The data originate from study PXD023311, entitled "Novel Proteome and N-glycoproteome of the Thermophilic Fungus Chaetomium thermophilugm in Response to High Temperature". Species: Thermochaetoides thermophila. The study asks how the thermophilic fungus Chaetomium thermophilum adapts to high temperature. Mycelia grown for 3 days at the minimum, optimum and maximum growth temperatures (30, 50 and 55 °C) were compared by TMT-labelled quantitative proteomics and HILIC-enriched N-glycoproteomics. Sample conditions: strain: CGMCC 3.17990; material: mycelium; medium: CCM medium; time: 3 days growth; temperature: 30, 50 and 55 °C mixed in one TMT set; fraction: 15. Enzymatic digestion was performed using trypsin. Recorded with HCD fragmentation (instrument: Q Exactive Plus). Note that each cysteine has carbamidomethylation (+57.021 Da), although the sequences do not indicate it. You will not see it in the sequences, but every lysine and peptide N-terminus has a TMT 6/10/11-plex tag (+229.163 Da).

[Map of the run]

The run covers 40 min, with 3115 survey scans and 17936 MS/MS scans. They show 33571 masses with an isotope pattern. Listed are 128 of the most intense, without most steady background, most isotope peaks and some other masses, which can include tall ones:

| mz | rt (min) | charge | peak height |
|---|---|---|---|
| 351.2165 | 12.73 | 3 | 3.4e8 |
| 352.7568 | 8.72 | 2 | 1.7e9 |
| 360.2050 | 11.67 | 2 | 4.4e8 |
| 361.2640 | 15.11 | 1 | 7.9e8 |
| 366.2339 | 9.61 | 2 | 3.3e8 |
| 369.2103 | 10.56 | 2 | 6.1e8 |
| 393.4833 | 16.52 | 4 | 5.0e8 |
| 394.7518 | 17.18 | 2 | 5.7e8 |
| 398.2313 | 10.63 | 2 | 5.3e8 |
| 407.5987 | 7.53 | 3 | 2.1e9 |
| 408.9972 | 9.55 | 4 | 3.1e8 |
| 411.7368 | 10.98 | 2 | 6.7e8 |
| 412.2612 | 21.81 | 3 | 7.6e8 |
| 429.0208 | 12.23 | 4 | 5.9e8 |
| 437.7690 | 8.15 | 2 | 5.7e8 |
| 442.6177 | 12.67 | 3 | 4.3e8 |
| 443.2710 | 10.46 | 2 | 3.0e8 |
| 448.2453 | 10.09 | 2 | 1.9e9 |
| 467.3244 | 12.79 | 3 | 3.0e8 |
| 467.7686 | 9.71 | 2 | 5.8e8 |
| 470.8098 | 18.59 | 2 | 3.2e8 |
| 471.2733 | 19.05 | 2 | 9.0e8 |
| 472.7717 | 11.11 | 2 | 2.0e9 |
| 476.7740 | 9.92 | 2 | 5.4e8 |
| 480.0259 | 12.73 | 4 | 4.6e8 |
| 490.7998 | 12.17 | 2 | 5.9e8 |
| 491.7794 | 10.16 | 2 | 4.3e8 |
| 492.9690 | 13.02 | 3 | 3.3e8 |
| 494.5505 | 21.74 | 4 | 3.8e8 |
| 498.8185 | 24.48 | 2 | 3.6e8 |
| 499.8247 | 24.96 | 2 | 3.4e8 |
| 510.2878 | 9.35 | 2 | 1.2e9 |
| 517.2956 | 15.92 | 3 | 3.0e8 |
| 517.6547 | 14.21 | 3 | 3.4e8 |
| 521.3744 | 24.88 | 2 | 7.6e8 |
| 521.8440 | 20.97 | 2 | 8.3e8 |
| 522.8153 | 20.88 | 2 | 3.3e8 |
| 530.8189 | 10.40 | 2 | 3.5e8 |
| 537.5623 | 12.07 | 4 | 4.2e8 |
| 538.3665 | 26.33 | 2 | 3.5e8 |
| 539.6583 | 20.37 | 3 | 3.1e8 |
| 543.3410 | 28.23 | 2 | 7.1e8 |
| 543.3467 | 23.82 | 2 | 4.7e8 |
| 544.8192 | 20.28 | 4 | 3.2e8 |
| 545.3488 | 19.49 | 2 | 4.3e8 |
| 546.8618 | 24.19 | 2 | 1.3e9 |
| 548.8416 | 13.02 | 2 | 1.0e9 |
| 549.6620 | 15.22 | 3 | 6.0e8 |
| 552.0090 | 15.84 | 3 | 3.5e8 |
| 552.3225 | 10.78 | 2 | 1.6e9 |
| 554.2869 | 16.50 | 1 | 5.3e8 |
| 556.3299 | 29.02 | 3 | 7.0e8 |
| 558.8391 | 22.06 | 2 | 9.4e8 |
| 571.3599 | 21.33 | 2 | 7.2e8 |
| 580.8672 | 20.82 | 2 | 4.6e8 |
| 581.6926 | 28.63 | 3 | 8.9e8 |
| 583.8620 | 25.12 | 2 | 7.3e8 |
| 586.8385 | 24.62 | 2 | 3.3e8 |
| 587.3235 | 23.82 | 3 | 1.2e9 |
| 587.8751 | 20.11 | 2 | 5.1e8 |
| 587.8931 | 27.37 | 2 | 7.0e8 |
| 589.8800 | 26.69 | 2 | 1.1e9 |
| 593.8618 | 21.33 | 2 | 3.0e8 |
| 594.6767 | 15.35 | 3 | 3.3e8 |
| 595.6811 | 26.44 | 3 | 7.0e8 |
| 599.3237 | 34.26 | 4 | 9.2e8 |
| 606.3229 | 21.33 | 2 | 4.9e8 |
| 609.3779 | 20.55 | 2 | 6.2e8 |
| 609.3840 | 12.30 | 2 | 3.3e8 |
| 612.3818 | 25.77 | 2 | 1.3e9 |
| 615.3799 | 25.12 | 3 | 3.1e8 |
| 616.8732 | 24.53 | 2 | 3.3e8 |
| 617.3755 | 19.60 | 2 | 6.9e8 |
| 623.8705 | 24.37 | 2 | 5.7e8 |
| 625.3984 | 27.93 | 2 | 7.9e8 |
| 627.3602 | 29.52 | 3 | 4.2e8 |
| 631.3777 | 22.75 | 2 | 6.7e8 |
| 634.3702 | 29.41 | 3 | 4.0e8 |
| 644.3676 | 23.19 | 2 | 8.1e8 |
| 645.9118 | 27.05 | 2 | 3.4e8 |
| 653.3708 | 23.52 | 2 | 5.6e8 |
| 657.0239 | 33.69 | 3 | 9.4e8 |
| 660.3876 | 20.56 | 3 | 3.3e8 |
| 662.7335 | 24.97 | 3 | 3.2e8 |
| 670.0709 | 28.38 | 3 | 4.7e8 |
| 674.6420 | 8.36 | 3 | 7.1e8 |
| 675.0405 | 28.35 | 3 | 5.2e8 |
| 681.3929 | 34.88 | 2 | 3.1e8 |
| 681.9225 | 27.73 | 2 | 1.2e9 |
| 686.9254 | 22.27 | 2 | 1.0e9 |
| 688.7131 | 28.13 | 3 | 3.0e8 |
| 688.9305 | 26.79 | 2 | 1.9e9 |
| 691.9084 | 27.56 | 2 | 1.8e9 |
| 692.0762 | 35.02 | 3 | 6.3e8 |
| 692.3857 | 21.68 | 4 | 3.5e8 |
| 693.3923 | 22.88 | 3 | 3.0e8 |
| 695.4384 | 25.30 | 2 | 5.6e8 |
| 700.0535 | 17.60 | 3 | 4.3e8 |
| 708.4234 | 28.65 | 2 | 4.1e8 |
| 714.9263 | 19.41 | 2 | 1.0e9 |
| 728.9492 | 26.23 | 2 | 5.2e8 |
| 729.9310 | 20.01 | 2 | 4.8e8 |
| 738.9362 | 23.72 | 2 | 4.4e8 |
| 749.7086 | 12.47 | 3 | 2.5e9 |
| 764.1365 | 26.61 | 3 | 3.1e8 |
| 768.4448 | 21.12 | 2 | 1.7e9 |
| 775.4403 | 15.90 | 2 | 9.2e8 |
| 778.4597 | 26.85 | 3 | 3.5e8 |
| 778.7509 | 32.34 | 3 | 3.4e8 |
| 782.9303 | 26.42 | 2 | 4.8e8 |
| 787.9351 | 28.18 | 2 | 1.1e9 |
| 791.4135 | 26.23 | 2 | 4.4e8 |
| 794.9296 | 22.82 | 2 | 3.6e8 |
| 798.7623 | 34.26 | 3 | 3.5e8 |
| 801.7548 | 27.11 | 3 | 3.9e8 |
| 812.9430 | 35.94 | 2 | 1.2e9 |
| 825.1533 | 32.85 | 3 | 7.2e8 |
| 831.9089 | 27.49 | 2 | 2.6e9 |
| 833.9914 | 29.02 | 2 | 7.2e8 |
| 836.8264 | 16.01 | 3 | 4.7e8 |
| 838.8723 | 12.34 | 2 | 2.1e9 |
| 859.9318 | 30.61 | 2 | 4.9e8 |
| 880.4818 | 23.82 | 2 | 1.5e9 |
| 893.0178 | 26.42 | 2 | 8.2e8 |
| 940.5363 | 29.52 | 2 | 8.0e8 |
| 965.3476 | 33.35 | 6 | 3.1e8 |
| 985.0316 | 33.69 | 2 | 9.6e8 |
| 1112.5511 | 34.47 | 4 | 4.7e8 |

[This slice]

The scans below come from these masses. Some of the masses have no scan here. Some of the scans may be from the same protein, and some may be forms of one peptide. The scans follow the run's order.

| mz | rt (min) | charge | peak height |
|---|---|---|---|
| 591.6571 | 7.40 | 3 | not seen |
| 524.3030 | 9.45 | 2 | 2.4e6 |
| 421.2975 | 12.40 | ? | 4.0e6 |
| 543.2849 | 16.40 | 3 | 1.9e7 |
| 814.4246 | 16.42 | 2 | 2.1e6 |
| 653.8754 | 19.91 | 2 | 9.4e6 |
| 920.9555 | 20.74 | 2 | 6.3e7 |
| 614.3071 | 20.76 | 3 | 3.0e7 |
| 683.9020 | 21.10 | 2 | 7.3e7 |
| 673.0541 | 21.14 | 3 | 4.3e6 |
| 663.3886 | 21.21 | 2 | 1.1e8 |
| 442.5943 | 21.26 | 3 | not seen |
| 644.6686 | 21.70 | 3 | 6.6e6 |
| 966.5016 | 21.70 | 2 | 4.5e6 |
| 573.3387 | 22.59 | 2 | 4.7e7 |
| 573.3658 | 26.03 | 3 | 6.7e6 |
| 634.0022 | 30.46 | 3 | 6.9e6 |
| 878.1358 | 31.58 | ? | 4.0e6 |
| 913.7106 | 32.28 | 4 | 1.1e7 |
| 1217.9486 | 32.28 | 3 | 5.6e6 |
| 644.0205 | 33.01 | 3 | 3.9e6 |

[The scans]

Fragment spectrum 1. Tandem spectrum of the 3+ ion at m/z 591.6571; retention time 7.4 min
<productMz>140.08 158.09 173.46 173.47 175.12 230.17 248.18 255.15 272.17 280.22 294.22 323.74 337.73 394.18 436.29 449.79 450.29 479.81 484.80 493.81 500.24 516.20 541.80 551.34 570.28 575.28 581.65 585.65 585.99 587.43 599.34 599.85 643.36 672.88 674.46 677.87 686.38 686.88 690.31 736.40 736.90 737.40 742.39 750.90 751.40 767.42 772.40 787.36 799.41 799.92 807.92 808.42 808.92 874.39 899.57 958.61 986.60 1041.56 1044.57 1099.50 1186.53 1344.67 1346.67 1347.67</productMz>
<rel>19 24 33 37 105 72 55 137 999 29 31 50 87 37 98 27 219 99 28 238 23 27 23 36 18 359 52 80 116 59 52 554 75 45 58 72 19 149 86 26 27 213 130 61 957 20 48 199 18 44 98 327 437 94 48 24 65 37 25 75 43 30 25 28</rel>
Top hit: KSPQSPN(deam)SSEPR
Confidence: 99%
Assignments:
- 175.12: y1
- 272.17: y2
- 575.28: y5
- 690.31: y6
- 787.36: y7
- 394.18: y7^2+
- 874.39: y8
- 1099.50: y10
- 1186.53: y11
- 587.43: b1
- 294.22: b1^2+
- 674.46: b2
- 337.73: b2^2+
- 899.57: b4
- 450.29: b4^2+
- 986.60: b5
- 493.81: b5^2+
- 599.85: b7^2+
- 643.36: b8^2+
- 686.88: b9^2+
- 751.40: b10^2+
- 799.92: b11^2+
- 158.09: y1-NH3
- 255.15: y2-NH3
- 484.80: b5-H2O^2+
- 677.87: b9-H2O^2+
- 742.39: b10-H2O^2+
- 958.61: a5
- 585.65: prec-H2O^3+
- 585.99: prec-NH3^3+
- 516.20: int PN(deam)SSE
- 230.17: cleaved tag

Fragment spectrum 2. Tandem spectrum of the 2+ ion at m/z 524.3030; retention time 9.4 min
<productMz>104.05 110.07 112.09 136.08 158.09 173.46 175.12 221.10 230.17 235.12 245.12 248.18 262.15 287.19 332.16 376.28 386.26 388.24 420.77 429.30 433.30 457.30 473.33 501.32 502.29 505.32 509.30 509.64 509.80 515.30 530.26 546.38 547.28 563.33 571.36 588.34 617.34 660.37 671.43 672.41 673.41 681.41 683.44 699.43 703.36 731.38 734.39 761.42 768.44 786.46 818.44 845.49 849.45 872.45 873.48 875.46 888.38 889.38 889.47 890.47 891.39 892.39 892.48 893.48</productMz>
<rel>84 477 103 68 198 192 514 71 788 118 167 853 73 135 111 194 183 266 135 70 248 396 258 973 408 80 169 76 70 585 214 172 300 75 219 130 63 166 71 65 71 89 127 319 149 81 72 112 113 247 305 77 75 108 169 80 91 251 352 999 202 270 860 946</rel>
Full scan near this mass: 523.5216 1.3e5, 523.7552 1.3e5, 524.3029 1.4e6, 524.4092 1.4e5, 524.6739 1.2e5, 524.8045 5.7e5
Top hit: GTLPTSSR
Confidence: 99%
Assignments:
- 175.12: y1
- 262.15: y2
- 547.28: y5
- 660.37: y6
- 761.42: y7
- 287.19: b1
- 388.24: b2
- 501.32: b3
- 699.43: b5
- 786.46: b6
- 158.09: y1-NH3
- 245.12: y2-NH3
- 332.16: y3-NH3
- 530.26: y5-NH3
- 681.41: b5-H2O
- 768.44: b6-H2O
- 473.33: a3
- 671.43: a5
- 515.30: prec-H2O^2+
- 112.09: imm. R-NH3
- 230.17: cleaved tag

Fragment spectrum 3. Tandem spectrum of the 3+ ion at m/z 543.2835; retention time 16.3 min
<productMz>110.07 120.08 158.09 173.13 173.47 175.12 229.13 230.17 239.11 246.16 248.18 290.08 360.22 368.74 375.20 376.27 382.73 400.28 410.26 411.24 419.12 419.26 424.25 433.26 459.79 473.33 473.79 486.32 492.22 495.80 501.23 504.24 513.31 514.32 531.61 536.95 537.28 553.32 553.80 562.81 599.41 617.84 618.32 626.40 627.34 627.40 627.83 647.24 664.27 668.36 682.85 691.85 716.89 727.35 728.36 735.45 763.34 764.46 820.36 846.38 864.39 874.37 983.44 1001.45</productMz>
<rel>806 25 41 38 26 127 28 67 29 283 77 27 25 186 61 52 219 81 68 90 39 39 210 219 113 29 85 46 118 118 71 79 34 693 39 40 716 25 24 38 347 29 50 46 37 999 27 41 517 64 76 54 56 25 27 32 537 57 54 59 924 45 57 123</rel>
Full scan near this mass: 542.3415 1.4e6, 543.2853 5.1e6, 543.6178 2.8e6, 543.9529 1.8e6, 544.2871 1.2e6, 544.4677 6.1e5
Top hit: GLNLHTVCEEAR
Confidence: 99%
Assignments:
- 175.12: y1
- 246.16: y2
- 375.20: y3
- 504.24: y4
- 664.27: y5
- 763.34: y6
- 864.39: y7
- 1001.45: y8
- 501.23: y8^2+
- 400.28: b2
- 514.32: b3
- 627.40: b4
- 764.46: b5
- 382.73: b5^2+
- 433.26: b6^2+
- 562.81: b8^2+
- 691.85: b10^2+
- 158.09: y1-NH3
- 229.13: y2-NH3
- 647.24: y5-NH3
- 846.38: y7-H2O
- 983.44: y8-H2O
- 492.22: y8-H2O^2+
- 424.25: b6-H2O^2+
- 473.79: b7-H2O^2+
- 553.80: b8-H2O^2+
- 618.32: b9-H2O^2+
- 682.85: b10-H2O^2+
- 486.32: a3
- 599.41: a4
- 537.28: prec-H2O^3+
- 239.11: int HT
- 290.08: int CE
- 419.12: int CEE
- 110.07: imm. H
- 230.17: cleaved tag

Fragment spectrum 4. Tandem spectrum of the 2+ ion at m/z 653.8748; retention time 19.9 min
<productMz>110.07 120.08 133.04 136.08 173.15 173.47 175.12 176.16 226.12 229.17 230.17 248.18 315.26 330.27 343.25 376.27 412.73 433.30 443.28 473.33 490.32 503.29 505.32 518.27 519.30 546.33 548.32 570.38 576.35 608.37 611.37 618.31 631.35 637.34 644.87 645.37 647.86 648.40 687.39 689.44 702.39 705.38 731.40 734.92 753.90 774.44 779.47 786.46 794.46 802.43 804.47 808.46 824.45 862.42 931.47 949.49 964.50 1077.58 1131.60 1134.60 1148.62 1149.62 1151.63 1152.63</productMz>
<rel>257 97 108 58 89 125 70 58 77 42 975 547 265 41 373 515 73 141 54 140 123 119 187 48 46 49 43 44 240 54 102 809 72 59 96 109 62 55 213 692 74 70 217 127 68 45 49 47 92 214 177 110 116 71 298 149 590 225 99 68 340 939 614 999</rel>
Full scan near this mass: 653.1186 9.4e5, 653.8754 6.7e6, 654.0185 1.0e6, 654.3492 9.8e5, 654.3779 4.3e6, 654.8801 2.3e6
Top hit: ICDLAEK
Confidence: 99%
Assignments:
- 376.27: y1
- 505.32: y2
- 576.35: y3
- 689.44: y4
- 804.47: y5
- 964.50: y6
- 343.25: b1
- 503.29: b2
- 618.31: b3
- 731.40: b4
- 802.43: b5
- 931.47: b6
- 786.46: y5-H2O
- 315.26: a1
- 774.44: a5
- 644.87: prec-H2O^2+
- 133.04: imm. C(cam)
- 230.17: cleaved tag
- 645.37: prec-H2O^2+ isotope

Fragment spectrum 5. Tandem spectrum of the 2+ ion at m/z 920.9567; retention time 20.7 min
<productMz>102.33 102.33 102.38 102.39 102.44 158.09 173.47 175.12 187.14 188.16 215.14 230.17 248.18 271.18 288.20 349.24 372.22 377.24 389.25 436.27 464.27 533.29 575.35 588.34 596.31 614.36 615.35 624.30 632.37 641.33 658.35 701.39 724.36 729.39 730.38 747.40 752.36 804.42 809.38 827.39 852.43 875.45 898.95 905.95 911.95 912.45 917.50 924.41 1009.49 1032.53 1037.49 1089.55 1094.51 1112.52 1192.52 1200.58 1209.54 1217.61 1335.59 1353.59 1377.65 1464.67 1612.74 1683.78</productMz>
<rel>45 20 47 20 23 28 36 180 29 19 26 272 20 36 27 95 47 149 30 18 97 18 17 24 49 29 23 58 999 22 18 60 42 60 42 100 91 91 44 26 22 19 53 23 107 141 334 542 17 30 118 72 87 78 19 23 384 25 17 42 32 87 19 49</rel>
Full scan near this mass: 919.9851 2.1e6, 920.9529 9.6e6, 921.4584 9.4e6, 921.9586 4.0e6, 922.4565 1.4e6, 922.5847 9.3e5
Top hit: FSCQGDIGN(deam)GSVTLR
Confidence: 99%
Assignments:
- 175.12: y1
- 288.20: y2
- 389.25: y3
- 575.35: y5
- 632.37: y6
- 747.40: y7
- 804.42: y8
- 917.50: y9
- 1032.53: y10
- 1089.55: y11
- 1217.61: y12
- 1377.65: y13
- 1464.67: y14
- 377.24: b1
- 464.27: b2
- 624.30: b3
- 752.36: b4
- 809.38: b5
- 924.41: b6
- 1037.49: b7
- 1094.51: b8
- 1209.54: b9
- 1353.59: b11
- 158.09: y1-NH3
- 271.18: y2-NH3
- 372.22: y3-NH3
- 614.36: y6-H2O
- 729.39: y7-H2O
- 1200.58: y12-NH3
- 1192.52: b9-NH3
- 1335.59: b11-H2O
- 349.24: a1
- 436.27: a2
- 596.31: a3
- 724.36: a4
- 1009.49: a7
- 911.95: prec-H2O^2+
- 912.45: prec-NH3^2+
- 187.14: int TL-CO
- 215.14: int TL
- 230.17: cleaved tag

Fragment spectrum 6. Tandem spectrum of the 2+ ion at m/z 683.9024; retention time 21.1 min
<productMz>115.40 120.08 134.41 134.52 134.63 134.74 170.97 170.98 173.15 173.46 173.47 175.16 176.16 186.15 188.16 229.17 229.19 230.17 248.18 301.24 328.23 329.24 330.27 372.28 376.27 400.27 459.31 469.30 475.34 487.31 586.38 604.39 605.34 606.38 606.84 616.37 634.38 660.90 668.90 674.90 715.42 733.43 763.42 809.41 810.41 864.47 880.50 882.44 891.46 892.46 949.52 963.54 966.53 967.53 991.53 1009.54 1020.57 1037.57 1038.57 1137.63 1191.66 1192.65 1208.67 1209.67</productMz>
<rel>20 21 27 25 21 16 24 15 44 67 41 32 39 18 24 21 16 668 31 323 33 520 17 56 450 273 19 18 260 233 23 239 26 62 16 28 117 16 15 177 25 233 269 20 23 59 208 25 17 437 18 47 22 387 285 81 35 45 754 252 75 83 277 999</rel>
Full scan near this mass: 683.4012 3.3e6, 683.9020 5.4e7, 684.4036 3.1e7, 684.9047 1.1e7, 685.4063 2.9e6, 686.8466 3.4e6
Top hit: VASFEEVK
Confidence: 99%
Assignments:
- 376.27: y1
- 475.34: y2
- 604.39: y3
- 733.43: y4
- 880.50: y5
- 967.53: y6
- 1038.57: y7
- 329.24: b1
- 400.27: b2
- 487.31: b3
- 634.38: b4
- 763.42: b5
- 892.46: b6
- 991.53: b7
- 586.38: y3-H2O
- 715.42: y4-H2O
- 949.52: y6-H2O
- 469.30: b3-H2O
- 616.37: b4-H2O
- 301.24: a1
- 372.28: a2
- 459.31: a3
- 606.38: a4
- 864.47: a6
- 963.54: a7
- 674.90: prec-H2O^2+
- 120.08: imm. F
- 230.17: cleaved tag

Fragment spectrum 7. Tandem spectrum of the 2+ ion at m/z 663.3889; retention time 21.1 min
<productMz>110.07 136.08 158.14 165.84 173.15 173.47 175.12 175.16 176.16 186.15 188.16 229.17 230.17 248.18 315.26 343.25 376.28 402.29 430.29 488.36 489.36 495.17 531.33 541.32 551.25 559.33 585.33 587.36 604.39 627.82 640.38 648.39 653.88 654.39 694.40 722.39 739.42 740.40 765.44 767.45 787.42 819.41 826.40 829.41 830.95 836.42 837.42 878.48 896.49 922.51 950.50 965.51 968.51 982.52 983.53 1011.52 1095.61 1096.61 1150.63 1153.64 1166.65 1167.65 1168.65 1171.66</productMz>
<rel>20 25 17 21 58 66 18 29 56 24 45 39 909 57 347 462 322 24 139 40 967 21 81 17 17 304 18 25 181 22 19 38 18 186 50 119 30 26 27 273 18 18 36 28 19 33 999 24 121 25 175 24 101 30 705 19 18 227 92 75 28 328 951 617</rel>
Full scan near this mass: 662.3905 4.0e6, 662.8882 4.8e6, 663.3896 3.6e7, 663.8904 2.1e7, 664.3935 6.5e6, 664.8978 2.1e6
Top hit: ISEYDLK
Confidence: 99%
Assignments:
- 376.28: y1
- 489.36: y2
- 604.39: y3
- 767.45: y4
- 896.49: y5
- 983.53: y6
- 343.25: b1
- 430.29: b2
- 559.33: b3
- 722.39: b4
- 837.42: b5
- 950.50: b6
- 587.36: y3-NH3
- 878.48: y5-H2O
- 965.51: y6-H2O
- 541.32: b3-H2O
- 819.41: b5-H2O
- 315.26: a1
- 402.29: a2
- 531.33: a3
- 694.40: a4
- 922.51: a6
- 654.39: prec-H2O^2+
- 495.17: int SEYD
- 136.08: imm. Y
- 230.17: cleaved tag

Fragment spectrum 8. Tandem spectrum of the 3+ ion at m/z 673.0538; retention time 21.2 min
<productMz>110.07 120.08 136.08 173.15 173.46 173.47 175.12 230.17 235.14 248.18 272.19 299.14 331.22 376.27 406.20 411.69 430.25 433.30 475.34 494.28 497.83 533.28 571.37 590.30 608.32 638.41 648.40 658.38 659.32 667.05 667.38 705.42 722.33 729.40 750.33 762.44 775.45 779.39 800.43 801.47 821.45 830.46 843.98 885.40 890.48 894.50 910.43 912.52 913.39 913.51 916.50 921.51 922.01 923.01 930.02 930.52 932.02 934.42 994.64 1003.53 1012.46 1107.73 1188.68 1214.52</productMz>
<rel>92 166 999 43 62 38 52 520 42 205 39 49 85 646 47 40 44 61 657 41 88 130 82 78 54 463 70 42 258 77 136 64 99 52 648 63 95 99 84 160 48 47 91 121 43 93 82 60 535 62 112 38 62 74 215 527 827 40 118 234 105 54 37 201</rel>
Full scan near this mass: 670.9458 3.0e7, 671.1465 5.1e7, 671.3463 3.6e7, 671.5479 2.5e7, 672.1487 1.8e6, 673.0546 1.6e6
Top hit: TYNNGMLGGFKK
Confidence: 99%
Assignments:
- 376.27: y1
- 994.64: y5
- 497.83: y5^2+
- 1107.73: y6
- 648.40: y8^2+
- 705.42: y9^2+
- 762.44: y10^2+
- 843.98: y11^2+
- 331.22: b1
- 494.28: b2
- 608.32: b3
- 779.39: b5
- 910.43: b6
- 821.45: b11^2+
- 667.05: prec-H2O^3+
- 667.38: prec-NH3^3+
- 120.08: imm. F
- 136.08: imm. Y
- 230.17: cleaved tag
Apparently also in the isolation window: TSDGCYVSDYYVK, 3+, precursor 672.33. Ions: y2 475.34, b3 533.28, b4 590.30, y3 638.41, b5 750.33, y4 801.47, b6 913.39, y5 916.50, y6 1003.53, b7 1012.46, b9 1214.52

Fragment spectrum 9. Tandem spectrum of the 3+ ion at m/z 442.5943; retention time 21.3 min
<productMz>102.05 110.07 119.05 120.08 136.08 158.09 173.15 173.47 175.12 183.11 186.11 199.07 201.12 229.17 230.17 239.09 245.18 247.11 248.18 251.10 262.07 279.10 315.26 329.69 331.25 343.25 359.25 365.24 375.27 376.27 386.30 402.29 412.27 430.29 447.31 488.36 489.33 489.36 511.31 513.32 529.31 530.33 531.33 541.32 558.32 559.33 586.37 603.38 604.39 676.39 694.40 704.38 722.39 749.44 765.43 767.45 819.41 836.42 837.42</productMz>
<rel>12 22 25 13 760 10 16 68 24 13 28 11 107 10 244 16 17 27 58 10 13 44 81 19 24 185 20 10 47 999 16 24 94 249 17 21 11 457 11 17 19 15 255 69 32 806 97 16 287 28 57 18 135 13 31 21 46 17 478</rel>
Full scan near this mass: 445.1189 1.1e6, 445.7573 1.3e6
Same neutral mass as scan 7, in a different charge state and at about the same time. Recurring here: scan 7's b2, b3, b4, b5, y1, y2, y3 and y4.
Top hit: ISEYDLK
Confidence: 99%
Assignments:
- 376.27: y1
- 489.36: y2
- 245.18: y2^2+
- 604.39: y3
- 767.45: y4
- 343.25: b1
- 430.29: b2
- 559.33: b3
- 722.39: b4
- 837.42: b5
- 359.25: y1-NH3
- 586.37: y3-H2O
- 749.44: y4-H2O
- 412.27: b2-H2O
- 541.32: b3-H2O
- 704.38: b4-H2O
- 819.41: b5-H2O
- 315.26: a1
- 402.29: a2
- 531.33: a3
- 694.40: a4
- 251.10: int YD-CO
- 279.10: int YD
- 102.05: imm. E
- 136.08: imm. Y
- 230.17: cleaved tag

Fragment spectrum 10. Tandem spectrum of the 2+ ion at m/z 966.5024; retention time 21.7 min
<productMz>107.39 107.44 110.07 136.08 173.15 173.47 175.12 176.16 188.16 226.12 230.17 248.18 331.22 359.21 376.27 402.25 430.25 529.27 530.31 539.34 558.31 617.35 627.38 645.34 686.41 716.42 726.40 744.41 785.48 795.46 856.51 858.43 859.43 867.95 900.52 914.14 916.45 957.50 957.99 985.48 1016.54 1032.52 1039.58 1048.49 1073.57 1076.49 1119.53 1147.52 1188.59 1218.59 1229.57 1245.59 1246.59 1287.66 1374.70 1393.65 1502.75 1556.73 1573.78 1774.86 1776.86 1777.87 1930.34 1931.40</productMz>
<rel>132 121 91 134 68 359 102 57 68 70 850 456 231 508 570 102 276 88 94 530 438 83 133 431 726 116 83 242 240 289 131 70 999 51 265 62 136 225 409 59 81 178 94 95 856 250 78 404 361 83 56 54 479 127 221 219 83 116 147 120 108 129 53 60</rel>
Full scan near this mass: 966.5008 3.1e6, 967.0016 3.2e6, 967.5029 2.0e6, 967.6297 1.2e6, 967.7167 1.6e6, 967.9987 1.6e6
Top hit: EAQSVDGCAVFYK
Confidence: 99%
Assignments:
- 376.27: y1
- 539.34: y2
- 686.41: y3
- 785.48: y4
- 856.51: y5
- 1016.54: y6
- 1073.57: y7
- 1188.59: y8
- 1287.66: y9
- 1374.70: y10
- 1502.75: y11
- 1573.78: y12
- 359.21: b1
- 430.25: b2
- 558.31: b3
- 645.34: b4
- 744.41: b5
- 859.43: b6
- 916.45: b7
- 1076.49: b8
- 1147.52: b9
- 1246.59: b10
- 1393.65: b11
- 1556.73: b12
- 726.40: b5-H2O
- 1229.57: b10-NH3
- 331.22: a1
- 402.25: a2
- 530.31: a3
- 617.35: a4
- 716.42: a5
- 1048.49: a8
- 1119.53: a9
- 1218.59: a10
- 957.50: prec-H2O^2+
- 957.99: prec-NH3^2+
- 136.08: imm. Y
- 230.17: cleaved tag

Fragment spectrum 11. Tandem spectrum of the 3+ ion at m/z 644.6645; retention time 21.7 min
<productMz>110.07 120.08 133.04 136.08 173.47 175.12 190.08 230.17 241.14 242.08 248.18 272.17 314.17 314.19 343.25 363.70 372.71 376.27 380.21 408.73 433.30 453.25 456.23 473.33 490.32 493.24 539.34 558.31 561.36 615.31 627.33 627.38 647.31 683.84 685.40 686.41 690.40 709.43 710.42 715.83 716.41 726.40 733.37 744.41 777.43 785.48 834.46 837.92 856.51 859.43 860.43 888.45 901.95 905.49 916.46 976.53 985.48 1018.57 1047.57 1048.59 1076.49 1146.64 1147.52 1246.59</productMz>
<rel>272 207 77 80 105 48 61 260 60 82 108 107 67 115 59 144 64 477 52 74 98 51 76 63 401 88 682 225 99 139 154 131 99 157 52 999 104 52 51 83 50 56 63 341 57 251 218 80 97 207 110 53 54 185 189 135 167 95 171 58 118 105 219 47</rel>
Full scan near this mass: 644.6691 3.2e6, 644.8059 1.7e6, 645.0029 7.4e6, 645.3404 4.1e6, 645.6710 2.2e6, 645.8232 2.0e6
The same neutral mass as scan 10, at another charge and at about the same time. The peaks in common include that scan's b8, b9, b10, y1, y2, y3, y4 and y5.
Top hit: EAQSVDGCAVFYK
Confidence: 90%
Assignments:
- 376.27: y1
- 539.34: y2
- 686.41: y3
- 785.48: y4
- 856.51: y5
- 558.31: b3
- 744.41: b5
- 859.43: b6
- 916.46: b7
- 1076.49: b8
- 1147.52: b9
- 1246.59: b10
- 627.33: b4-H2O
- 726.40: b5-H2O
- 716.41: a5
- 120.08: imm. F
- 133.04: imm. C(cam)
- 136.08: imm. Y
- 230.17: cleaved tag

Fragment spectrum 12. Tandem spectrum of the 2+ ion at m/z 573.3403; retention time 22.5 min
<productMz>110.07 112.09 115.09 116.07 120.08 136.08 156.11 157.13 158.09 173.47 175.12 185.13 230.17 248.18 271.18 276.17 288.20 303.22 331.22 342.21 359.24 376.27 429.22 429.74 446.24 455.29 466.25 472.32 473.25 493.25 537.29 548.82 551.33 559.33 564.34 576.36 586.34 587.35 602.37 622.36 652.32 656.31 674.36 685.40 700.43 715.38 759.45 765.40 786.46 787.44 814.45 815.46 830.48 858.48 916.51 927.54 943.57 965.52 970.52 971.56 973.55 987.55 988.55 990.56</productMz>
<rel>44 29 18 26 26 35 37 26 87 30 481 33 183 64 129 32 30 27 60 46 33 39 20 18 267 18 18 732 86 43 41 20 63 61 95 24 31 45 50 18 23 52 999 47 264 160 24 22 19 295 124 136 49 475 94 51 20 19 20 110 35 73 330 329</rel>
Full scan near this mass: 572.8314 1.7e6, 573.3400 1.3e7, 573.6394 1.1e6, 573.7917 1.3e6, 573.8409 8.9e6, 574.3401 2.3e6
Top hit: TDLDLALR
Confidence: 99%
Assignments:
- 175.12: y1
- 288.20: y2
- 359.24: y3
- 472.32: y4
- 587.35: y5
- 700.43: y6
- 815.46: y7
- 331.22: b1
- 446.24: b2
- 559.33: b3
- 674.36: b4
- 787.44: b5
- 858.48: b6
- 971.56: b7
- 158.09: y1-NH3
- 271.18: y2-NH3
- 342.21: y3-NH3
- 455.29: y4-NH3
- 303.22: a1
- 759.45: a5
- 830.48: a6
- 943.57: a7
- 564.34: prec-H2O^2+
- 157.13: int LA-CO
- 185.13: int LA
- 112.09: imm. R-NH3
- 230.17: cleaved tag

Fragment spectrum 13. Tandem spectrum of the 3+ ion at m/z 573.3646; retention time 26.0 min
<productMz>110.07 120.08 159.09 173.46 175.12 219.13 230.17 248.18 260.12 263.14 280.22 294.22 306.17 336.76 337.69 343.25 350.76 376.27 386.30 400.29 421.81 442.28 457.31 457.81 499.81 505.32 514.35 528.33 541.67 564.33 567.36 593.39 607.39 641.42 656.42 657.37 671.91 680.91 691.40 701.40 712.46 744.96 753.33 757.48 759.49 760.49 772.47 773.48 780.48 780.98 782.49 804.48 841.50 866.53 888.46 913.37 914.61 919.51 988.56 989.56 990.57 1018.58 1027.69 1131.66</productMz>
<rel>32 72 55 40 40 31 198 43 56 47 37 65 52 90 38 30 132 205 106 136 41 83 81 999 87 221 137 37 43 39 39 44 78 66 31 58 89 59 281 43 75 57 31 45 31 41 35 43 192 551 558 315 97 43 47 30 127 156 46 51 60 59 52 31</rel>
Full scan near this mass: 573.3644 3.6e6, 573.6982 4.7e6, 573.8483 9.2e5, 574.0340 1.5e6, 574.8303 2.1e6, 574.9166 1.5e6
Top hit: KLVDIWEK
Confidence: 99%
Assignments:
- 376.27: y1
- 505.32: y2
- 691.40: y3
- 804.48: y4
- 919.51: y5
- 1018.58: y6
- 1131.66: y7
- 294.22: b1^2+
- 350.76: b2^2+
- 400.29: b3^2+
- 914.61: b4
- 457.81: b4^2+
- 1027.69: b5
- 514.35: b5^2+
- 607.39: b6^2+
- 671.91: b7^2+
- 337.69: y3-NH3^2+
- 567.36: prec-H2O^3+
- 159.09: imm. W
- 230.17: cleaved tag

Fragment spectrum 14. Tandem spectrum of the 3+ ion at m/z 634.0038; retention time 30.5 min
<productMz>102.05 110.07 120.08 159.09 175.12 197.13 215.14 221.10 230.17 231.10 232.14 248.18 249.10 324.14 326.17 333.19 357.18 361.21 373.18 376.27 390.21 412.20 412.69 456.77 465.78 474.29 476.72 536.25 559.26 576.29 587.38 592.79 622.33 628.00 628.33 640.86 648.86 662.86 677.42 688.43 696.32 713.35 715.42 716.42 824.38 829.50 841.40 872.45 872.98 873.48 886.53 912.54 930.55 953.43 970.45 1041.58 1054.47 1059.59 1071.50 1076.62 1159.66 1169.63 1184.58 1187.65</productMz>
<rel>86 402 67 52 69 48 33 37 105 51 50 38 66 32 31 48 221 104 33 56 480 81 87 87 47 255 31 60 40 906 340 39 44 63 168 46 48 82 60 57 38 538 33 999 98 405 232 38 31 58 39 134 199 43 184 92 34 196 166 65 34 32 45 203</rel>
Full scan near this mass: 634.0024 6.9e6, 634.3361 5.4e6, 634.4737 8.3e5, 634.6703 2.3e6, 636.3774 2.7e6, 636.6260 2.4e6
Top hit: MLLELTEQHWGTGR
Confidence: 99%
Assignments:
- 175.12: y1
- 232.14: y2
- 333.19: y3
- 390.21: y4
- 576.29: y5
- 713.35: y6
- 357.18: y6^2+
- 841.40: y7
- 970.45: y8
- 1071.50: y9
- 536.25: y9^2+
- 1184.58: y10
- 592.79: y10^2+
- 361.21: b1
- 474.29: b2
- 587.38: b3
- 716.42: b4
- 829.50: b5
- 930.55: b6
- 1059.59: b7
- 1187.65: b8
- 662.86: b9^2+
- 373.18: y4-NH3
- 559.26: y5-NH3
- 696.32: y6-NH3
- 824.38: y7-NH3
- 412.20: y7-H2O^2+
- 412.69: y7-NH3^2+
- 953.43: y8-NH3
- 476.72: y8-H2O^2+
- 1054.47: y9-NH3
- 912.54: b6-H2O
- 1041.58: b7-H2O
- 1169.63: b8-H2O
- 688.43: a4
- 1159.66: a8
- 628.00: prec-H2O^3+
- 628.33: prec-NH3^3+
- 197.13: int LT-H2O
- 215.14: int LT
- 231.10: int TE
- 324.14: int HW
- 102.05: imm. E
- 110.07: imm. H
- 159.09: imm. W
- 230.17: cleaved tag

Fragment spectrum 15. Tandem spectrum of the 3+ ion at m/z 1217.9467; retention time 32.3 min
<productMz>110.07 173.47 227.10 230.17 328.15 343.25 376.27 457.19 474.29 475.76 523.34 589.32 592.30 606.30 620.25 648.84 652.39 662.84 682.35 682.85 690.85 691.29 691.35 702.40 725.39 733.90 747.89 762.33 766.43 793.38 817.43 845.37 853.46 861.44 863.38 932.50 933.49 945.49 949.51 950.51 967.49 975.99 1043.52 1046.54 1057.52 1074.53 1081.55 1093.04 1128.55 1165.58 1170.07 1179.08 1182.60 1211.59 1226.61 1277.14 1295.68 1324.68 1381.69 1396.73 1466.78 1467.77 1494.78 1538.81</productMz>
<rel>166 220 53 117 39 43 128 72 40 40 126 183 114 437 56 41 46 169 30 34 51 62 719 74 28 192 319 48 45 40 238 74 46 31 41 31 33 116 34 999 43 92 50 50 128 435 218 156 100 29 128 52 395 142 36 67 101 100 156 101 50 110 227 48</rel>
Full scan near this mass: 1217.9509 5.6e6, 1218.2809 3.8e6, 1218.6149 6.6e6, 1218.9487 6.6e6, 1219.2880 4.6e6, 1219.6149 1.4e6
Top hit: LMDIDQEHLGIPETEYAATITMPSNEFK
Confidence: 99%
Assignments:
- 376.27: y1
- 523.34: y2
- 652.39: y3
- 766.43: y4
- 853.46: y5
- 950.51: y6
- 475.76: y6^2+
- 1081.55: y7
- 1182.60: y8
- 1295.68: y9
- 1396.73: y10
- 1467.77: y11
- 1538.81: y12
- 343.25: b1
- 474.29: b2
- 589.32: b3
- 702.40: b4
- 817.43: b5
- 945.49: b6
- 1074.53: b7
- 1211.59: b8
- 606.30: b8^2+
- 1324.68: b9
- 662.84: b9^2+
- 1381.69: b10
- 691.35: b10^2+
- 1494.78: b11
- 747.89: b11^2+
- 975.99: b15^2+
- 1057.52: b16^2+
- 1093.04: b17^2+
- 1128.55: b18^2+
- 1179.08: b19^2+
- 932.50: y6-H2O
- 933.49: y6-NH3
- 1165.58: y8-NH3
- 682.35: b10-H2O^2+
- 1170.07: b19-H2O^2+
- 1226.61: b20-H2O^2+
- 1277.14: b21-H2O^2+
- 1046.54: a7
- 1466.78: a11
- 227.10: int PE
- 328.15: int PET
- 457.19: int PETE
- 620.25: int PETEY
- 691.29: int PETEYA
- 110.07: imm. H
- 230.17: cleaved tag
- 682.85: b10-H2O^2+ isotope

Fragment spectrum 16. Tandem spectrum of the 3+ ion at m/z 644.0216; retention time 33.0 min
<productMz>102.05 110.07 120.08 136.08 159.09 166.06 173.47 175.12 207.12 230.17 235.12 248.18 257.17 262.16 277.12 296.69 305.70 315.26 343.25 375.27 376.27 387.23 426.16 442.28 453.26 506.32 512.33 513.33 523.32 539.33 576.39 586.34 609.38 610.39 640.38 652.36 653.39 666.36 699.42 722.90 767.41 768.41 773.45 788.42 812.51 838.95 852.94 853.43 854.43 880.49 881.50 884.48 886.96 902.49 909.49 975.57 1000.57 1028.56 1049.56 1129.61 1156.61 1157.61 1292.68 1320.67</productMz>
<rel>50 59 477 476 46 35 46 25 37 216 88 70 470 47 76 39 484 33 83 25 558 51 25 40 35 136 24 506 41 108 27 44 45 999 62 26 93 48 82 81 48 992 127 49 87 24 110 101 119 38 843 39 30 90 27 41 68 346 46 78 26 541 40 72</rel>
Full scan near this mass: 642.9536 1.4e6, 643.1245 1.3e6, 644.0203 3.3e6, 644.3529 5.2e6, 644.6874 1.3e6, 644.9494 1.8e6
Top hit: LYFDLFEYPHK
Confidence: 99%
Assignments:
- 376.27: y1
- 513.33: y2
- 257.17: y2^2+
- 610.39: y3
- 305.70: y3^2+
- 773.45: y4
- 387.23: y4^2+
- 902.49: y5
- 1049.56: y6
- 343.25: b1
- 506.32: b2
- 653.39: b3
- 768.41: b4
- 881.50: b5
- 1028.56: b6
- 1157.61: b7
- 1320.67: b8
- 884.48: y5-H2O
- 315.26: a1
- 1000.57: a6
- 1129.61: a7
- 1292.68: a8
- 207.12: int PH-CO
- 235.12: int PH
- 277.12: int FE
- 426.16: int YFD
- 102.05: imm. E
- 110.07: imm. H
- 120.08: imm. F
- 136.08: imm. Y
- 230.17: cleaved tag

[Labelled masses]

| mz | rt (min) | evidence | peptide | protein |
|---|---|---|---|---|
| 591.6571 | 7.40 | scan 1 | KSPQSPN(deam)SSEPR | Thiosulfate sulfurtransferase-like protein (G0SAW7) |
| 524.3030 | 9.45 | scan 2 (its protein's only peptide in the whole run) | GTLPTSSR | Phosphatase-like protein (G0S3J2) (rests on one peptide) |
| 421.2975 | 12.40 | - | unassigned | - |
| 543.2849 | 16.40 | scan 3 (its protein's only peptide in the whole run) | GLNLHTVCEEAR | Lipoyl synthase, mitochondrial (G0S1T9) (rests on one peptide) |
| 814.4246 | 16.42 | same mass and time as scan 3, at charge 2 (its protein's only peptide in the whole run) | GLNLHTVCEEAR | Lipoyl synthase, mitochondrial (G0S1T9) (rests on one peptide) |
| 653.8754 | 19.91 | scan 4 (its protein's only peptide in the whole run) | ICDLAEK | 5-aminolevulinate synthase, mitochondrial (G0S542) (rests on one peptide) |
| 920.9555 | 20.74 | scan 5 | FSCQGDIGN(deam)GSVTLR | CTHT_0061010 |
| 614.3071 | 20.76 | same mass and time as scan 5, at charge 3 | FSCQGDIGN(deam)GSVTLR | CTHT_0061010 |
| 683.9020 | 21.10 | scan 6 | VASFEEVK | Thiosulfate sulfurtransferase-like protein (G0SAW7) |
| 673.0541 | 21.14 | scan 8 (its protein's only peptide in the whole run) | TYNNGMLGGFKK | Putative mitochondrial phosphate carrier protein (G0RY88) (rests on one peptide) |
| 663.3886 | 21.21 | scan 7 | ISEYDLK | CTHT_0061010 |
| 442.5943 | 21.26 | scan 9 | ISEYDLK | CTHT_0061010 |
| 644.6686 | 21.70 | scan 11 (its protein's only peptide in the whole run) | EAQSVDGCAVFYK | CCR4-Not complex 3'-5'-exoribonuclease subunit Ccr4 (G0SH31) (rests on one peptide) |
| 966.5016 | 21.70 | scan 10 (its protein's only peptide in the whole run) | EAQSVDGCAVFYK | CCR4-Not complex 3'-5'-exoribonuclease subunit Ccr4 (G0SH31) (rests on one peptide) |
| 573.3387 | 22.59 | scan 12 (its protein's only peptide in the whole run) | TDLDLALR | cysteine--tRNA ligase (G0SEM2) (rests on one peptide) |
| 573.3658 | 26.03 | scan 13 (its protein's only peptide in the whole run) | KLVDIWEK | RNA binding protein (G0S030) (rests on one peptide) |
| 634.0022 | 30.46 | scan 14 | MLLELTEQHWGTGR | MYND-type domain-containing protein (G0S2W8) |
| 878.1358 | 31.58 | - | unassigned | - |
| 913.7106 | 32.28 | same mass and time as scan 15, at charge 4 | LMDIDQEHLGIPETEYAATITMPSNEFK | CTHT_0061010 |
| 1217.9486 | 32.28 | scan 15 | LMDIDQEHLGIPETEYAATITMPSNEFK | CTHT_0061010 |
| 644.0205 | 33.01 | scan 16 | LYFDLFEYPHK | MYND-type domain-containing protein (G0S2W8) |

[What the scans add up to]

- Scans 1 and 6: 2 peptides of Thiosulfate sulfurtransferase-like protein (CTHT_0048050, G0SAW7, Chaetomium thermophilum). These scans cover residues 61-72 and 210-217 of its 350 residues.
- Scans 5, 7, 9 and 15: 3 peptides of Proliferating cell nuclear antigen (CTHT_0061010, G0SF70, Chaetomium thermophilum). These scans cover residues 111-145 and 169-183 of its 259 residues.
- Scans 14 and 16: 2 peptides of MYND-type domain-containing protein (CTHT_0018760, G0S2W8, Chaetomium thermophilum). These scans cover residues 202-215 and 512-522 of its 1298 residues.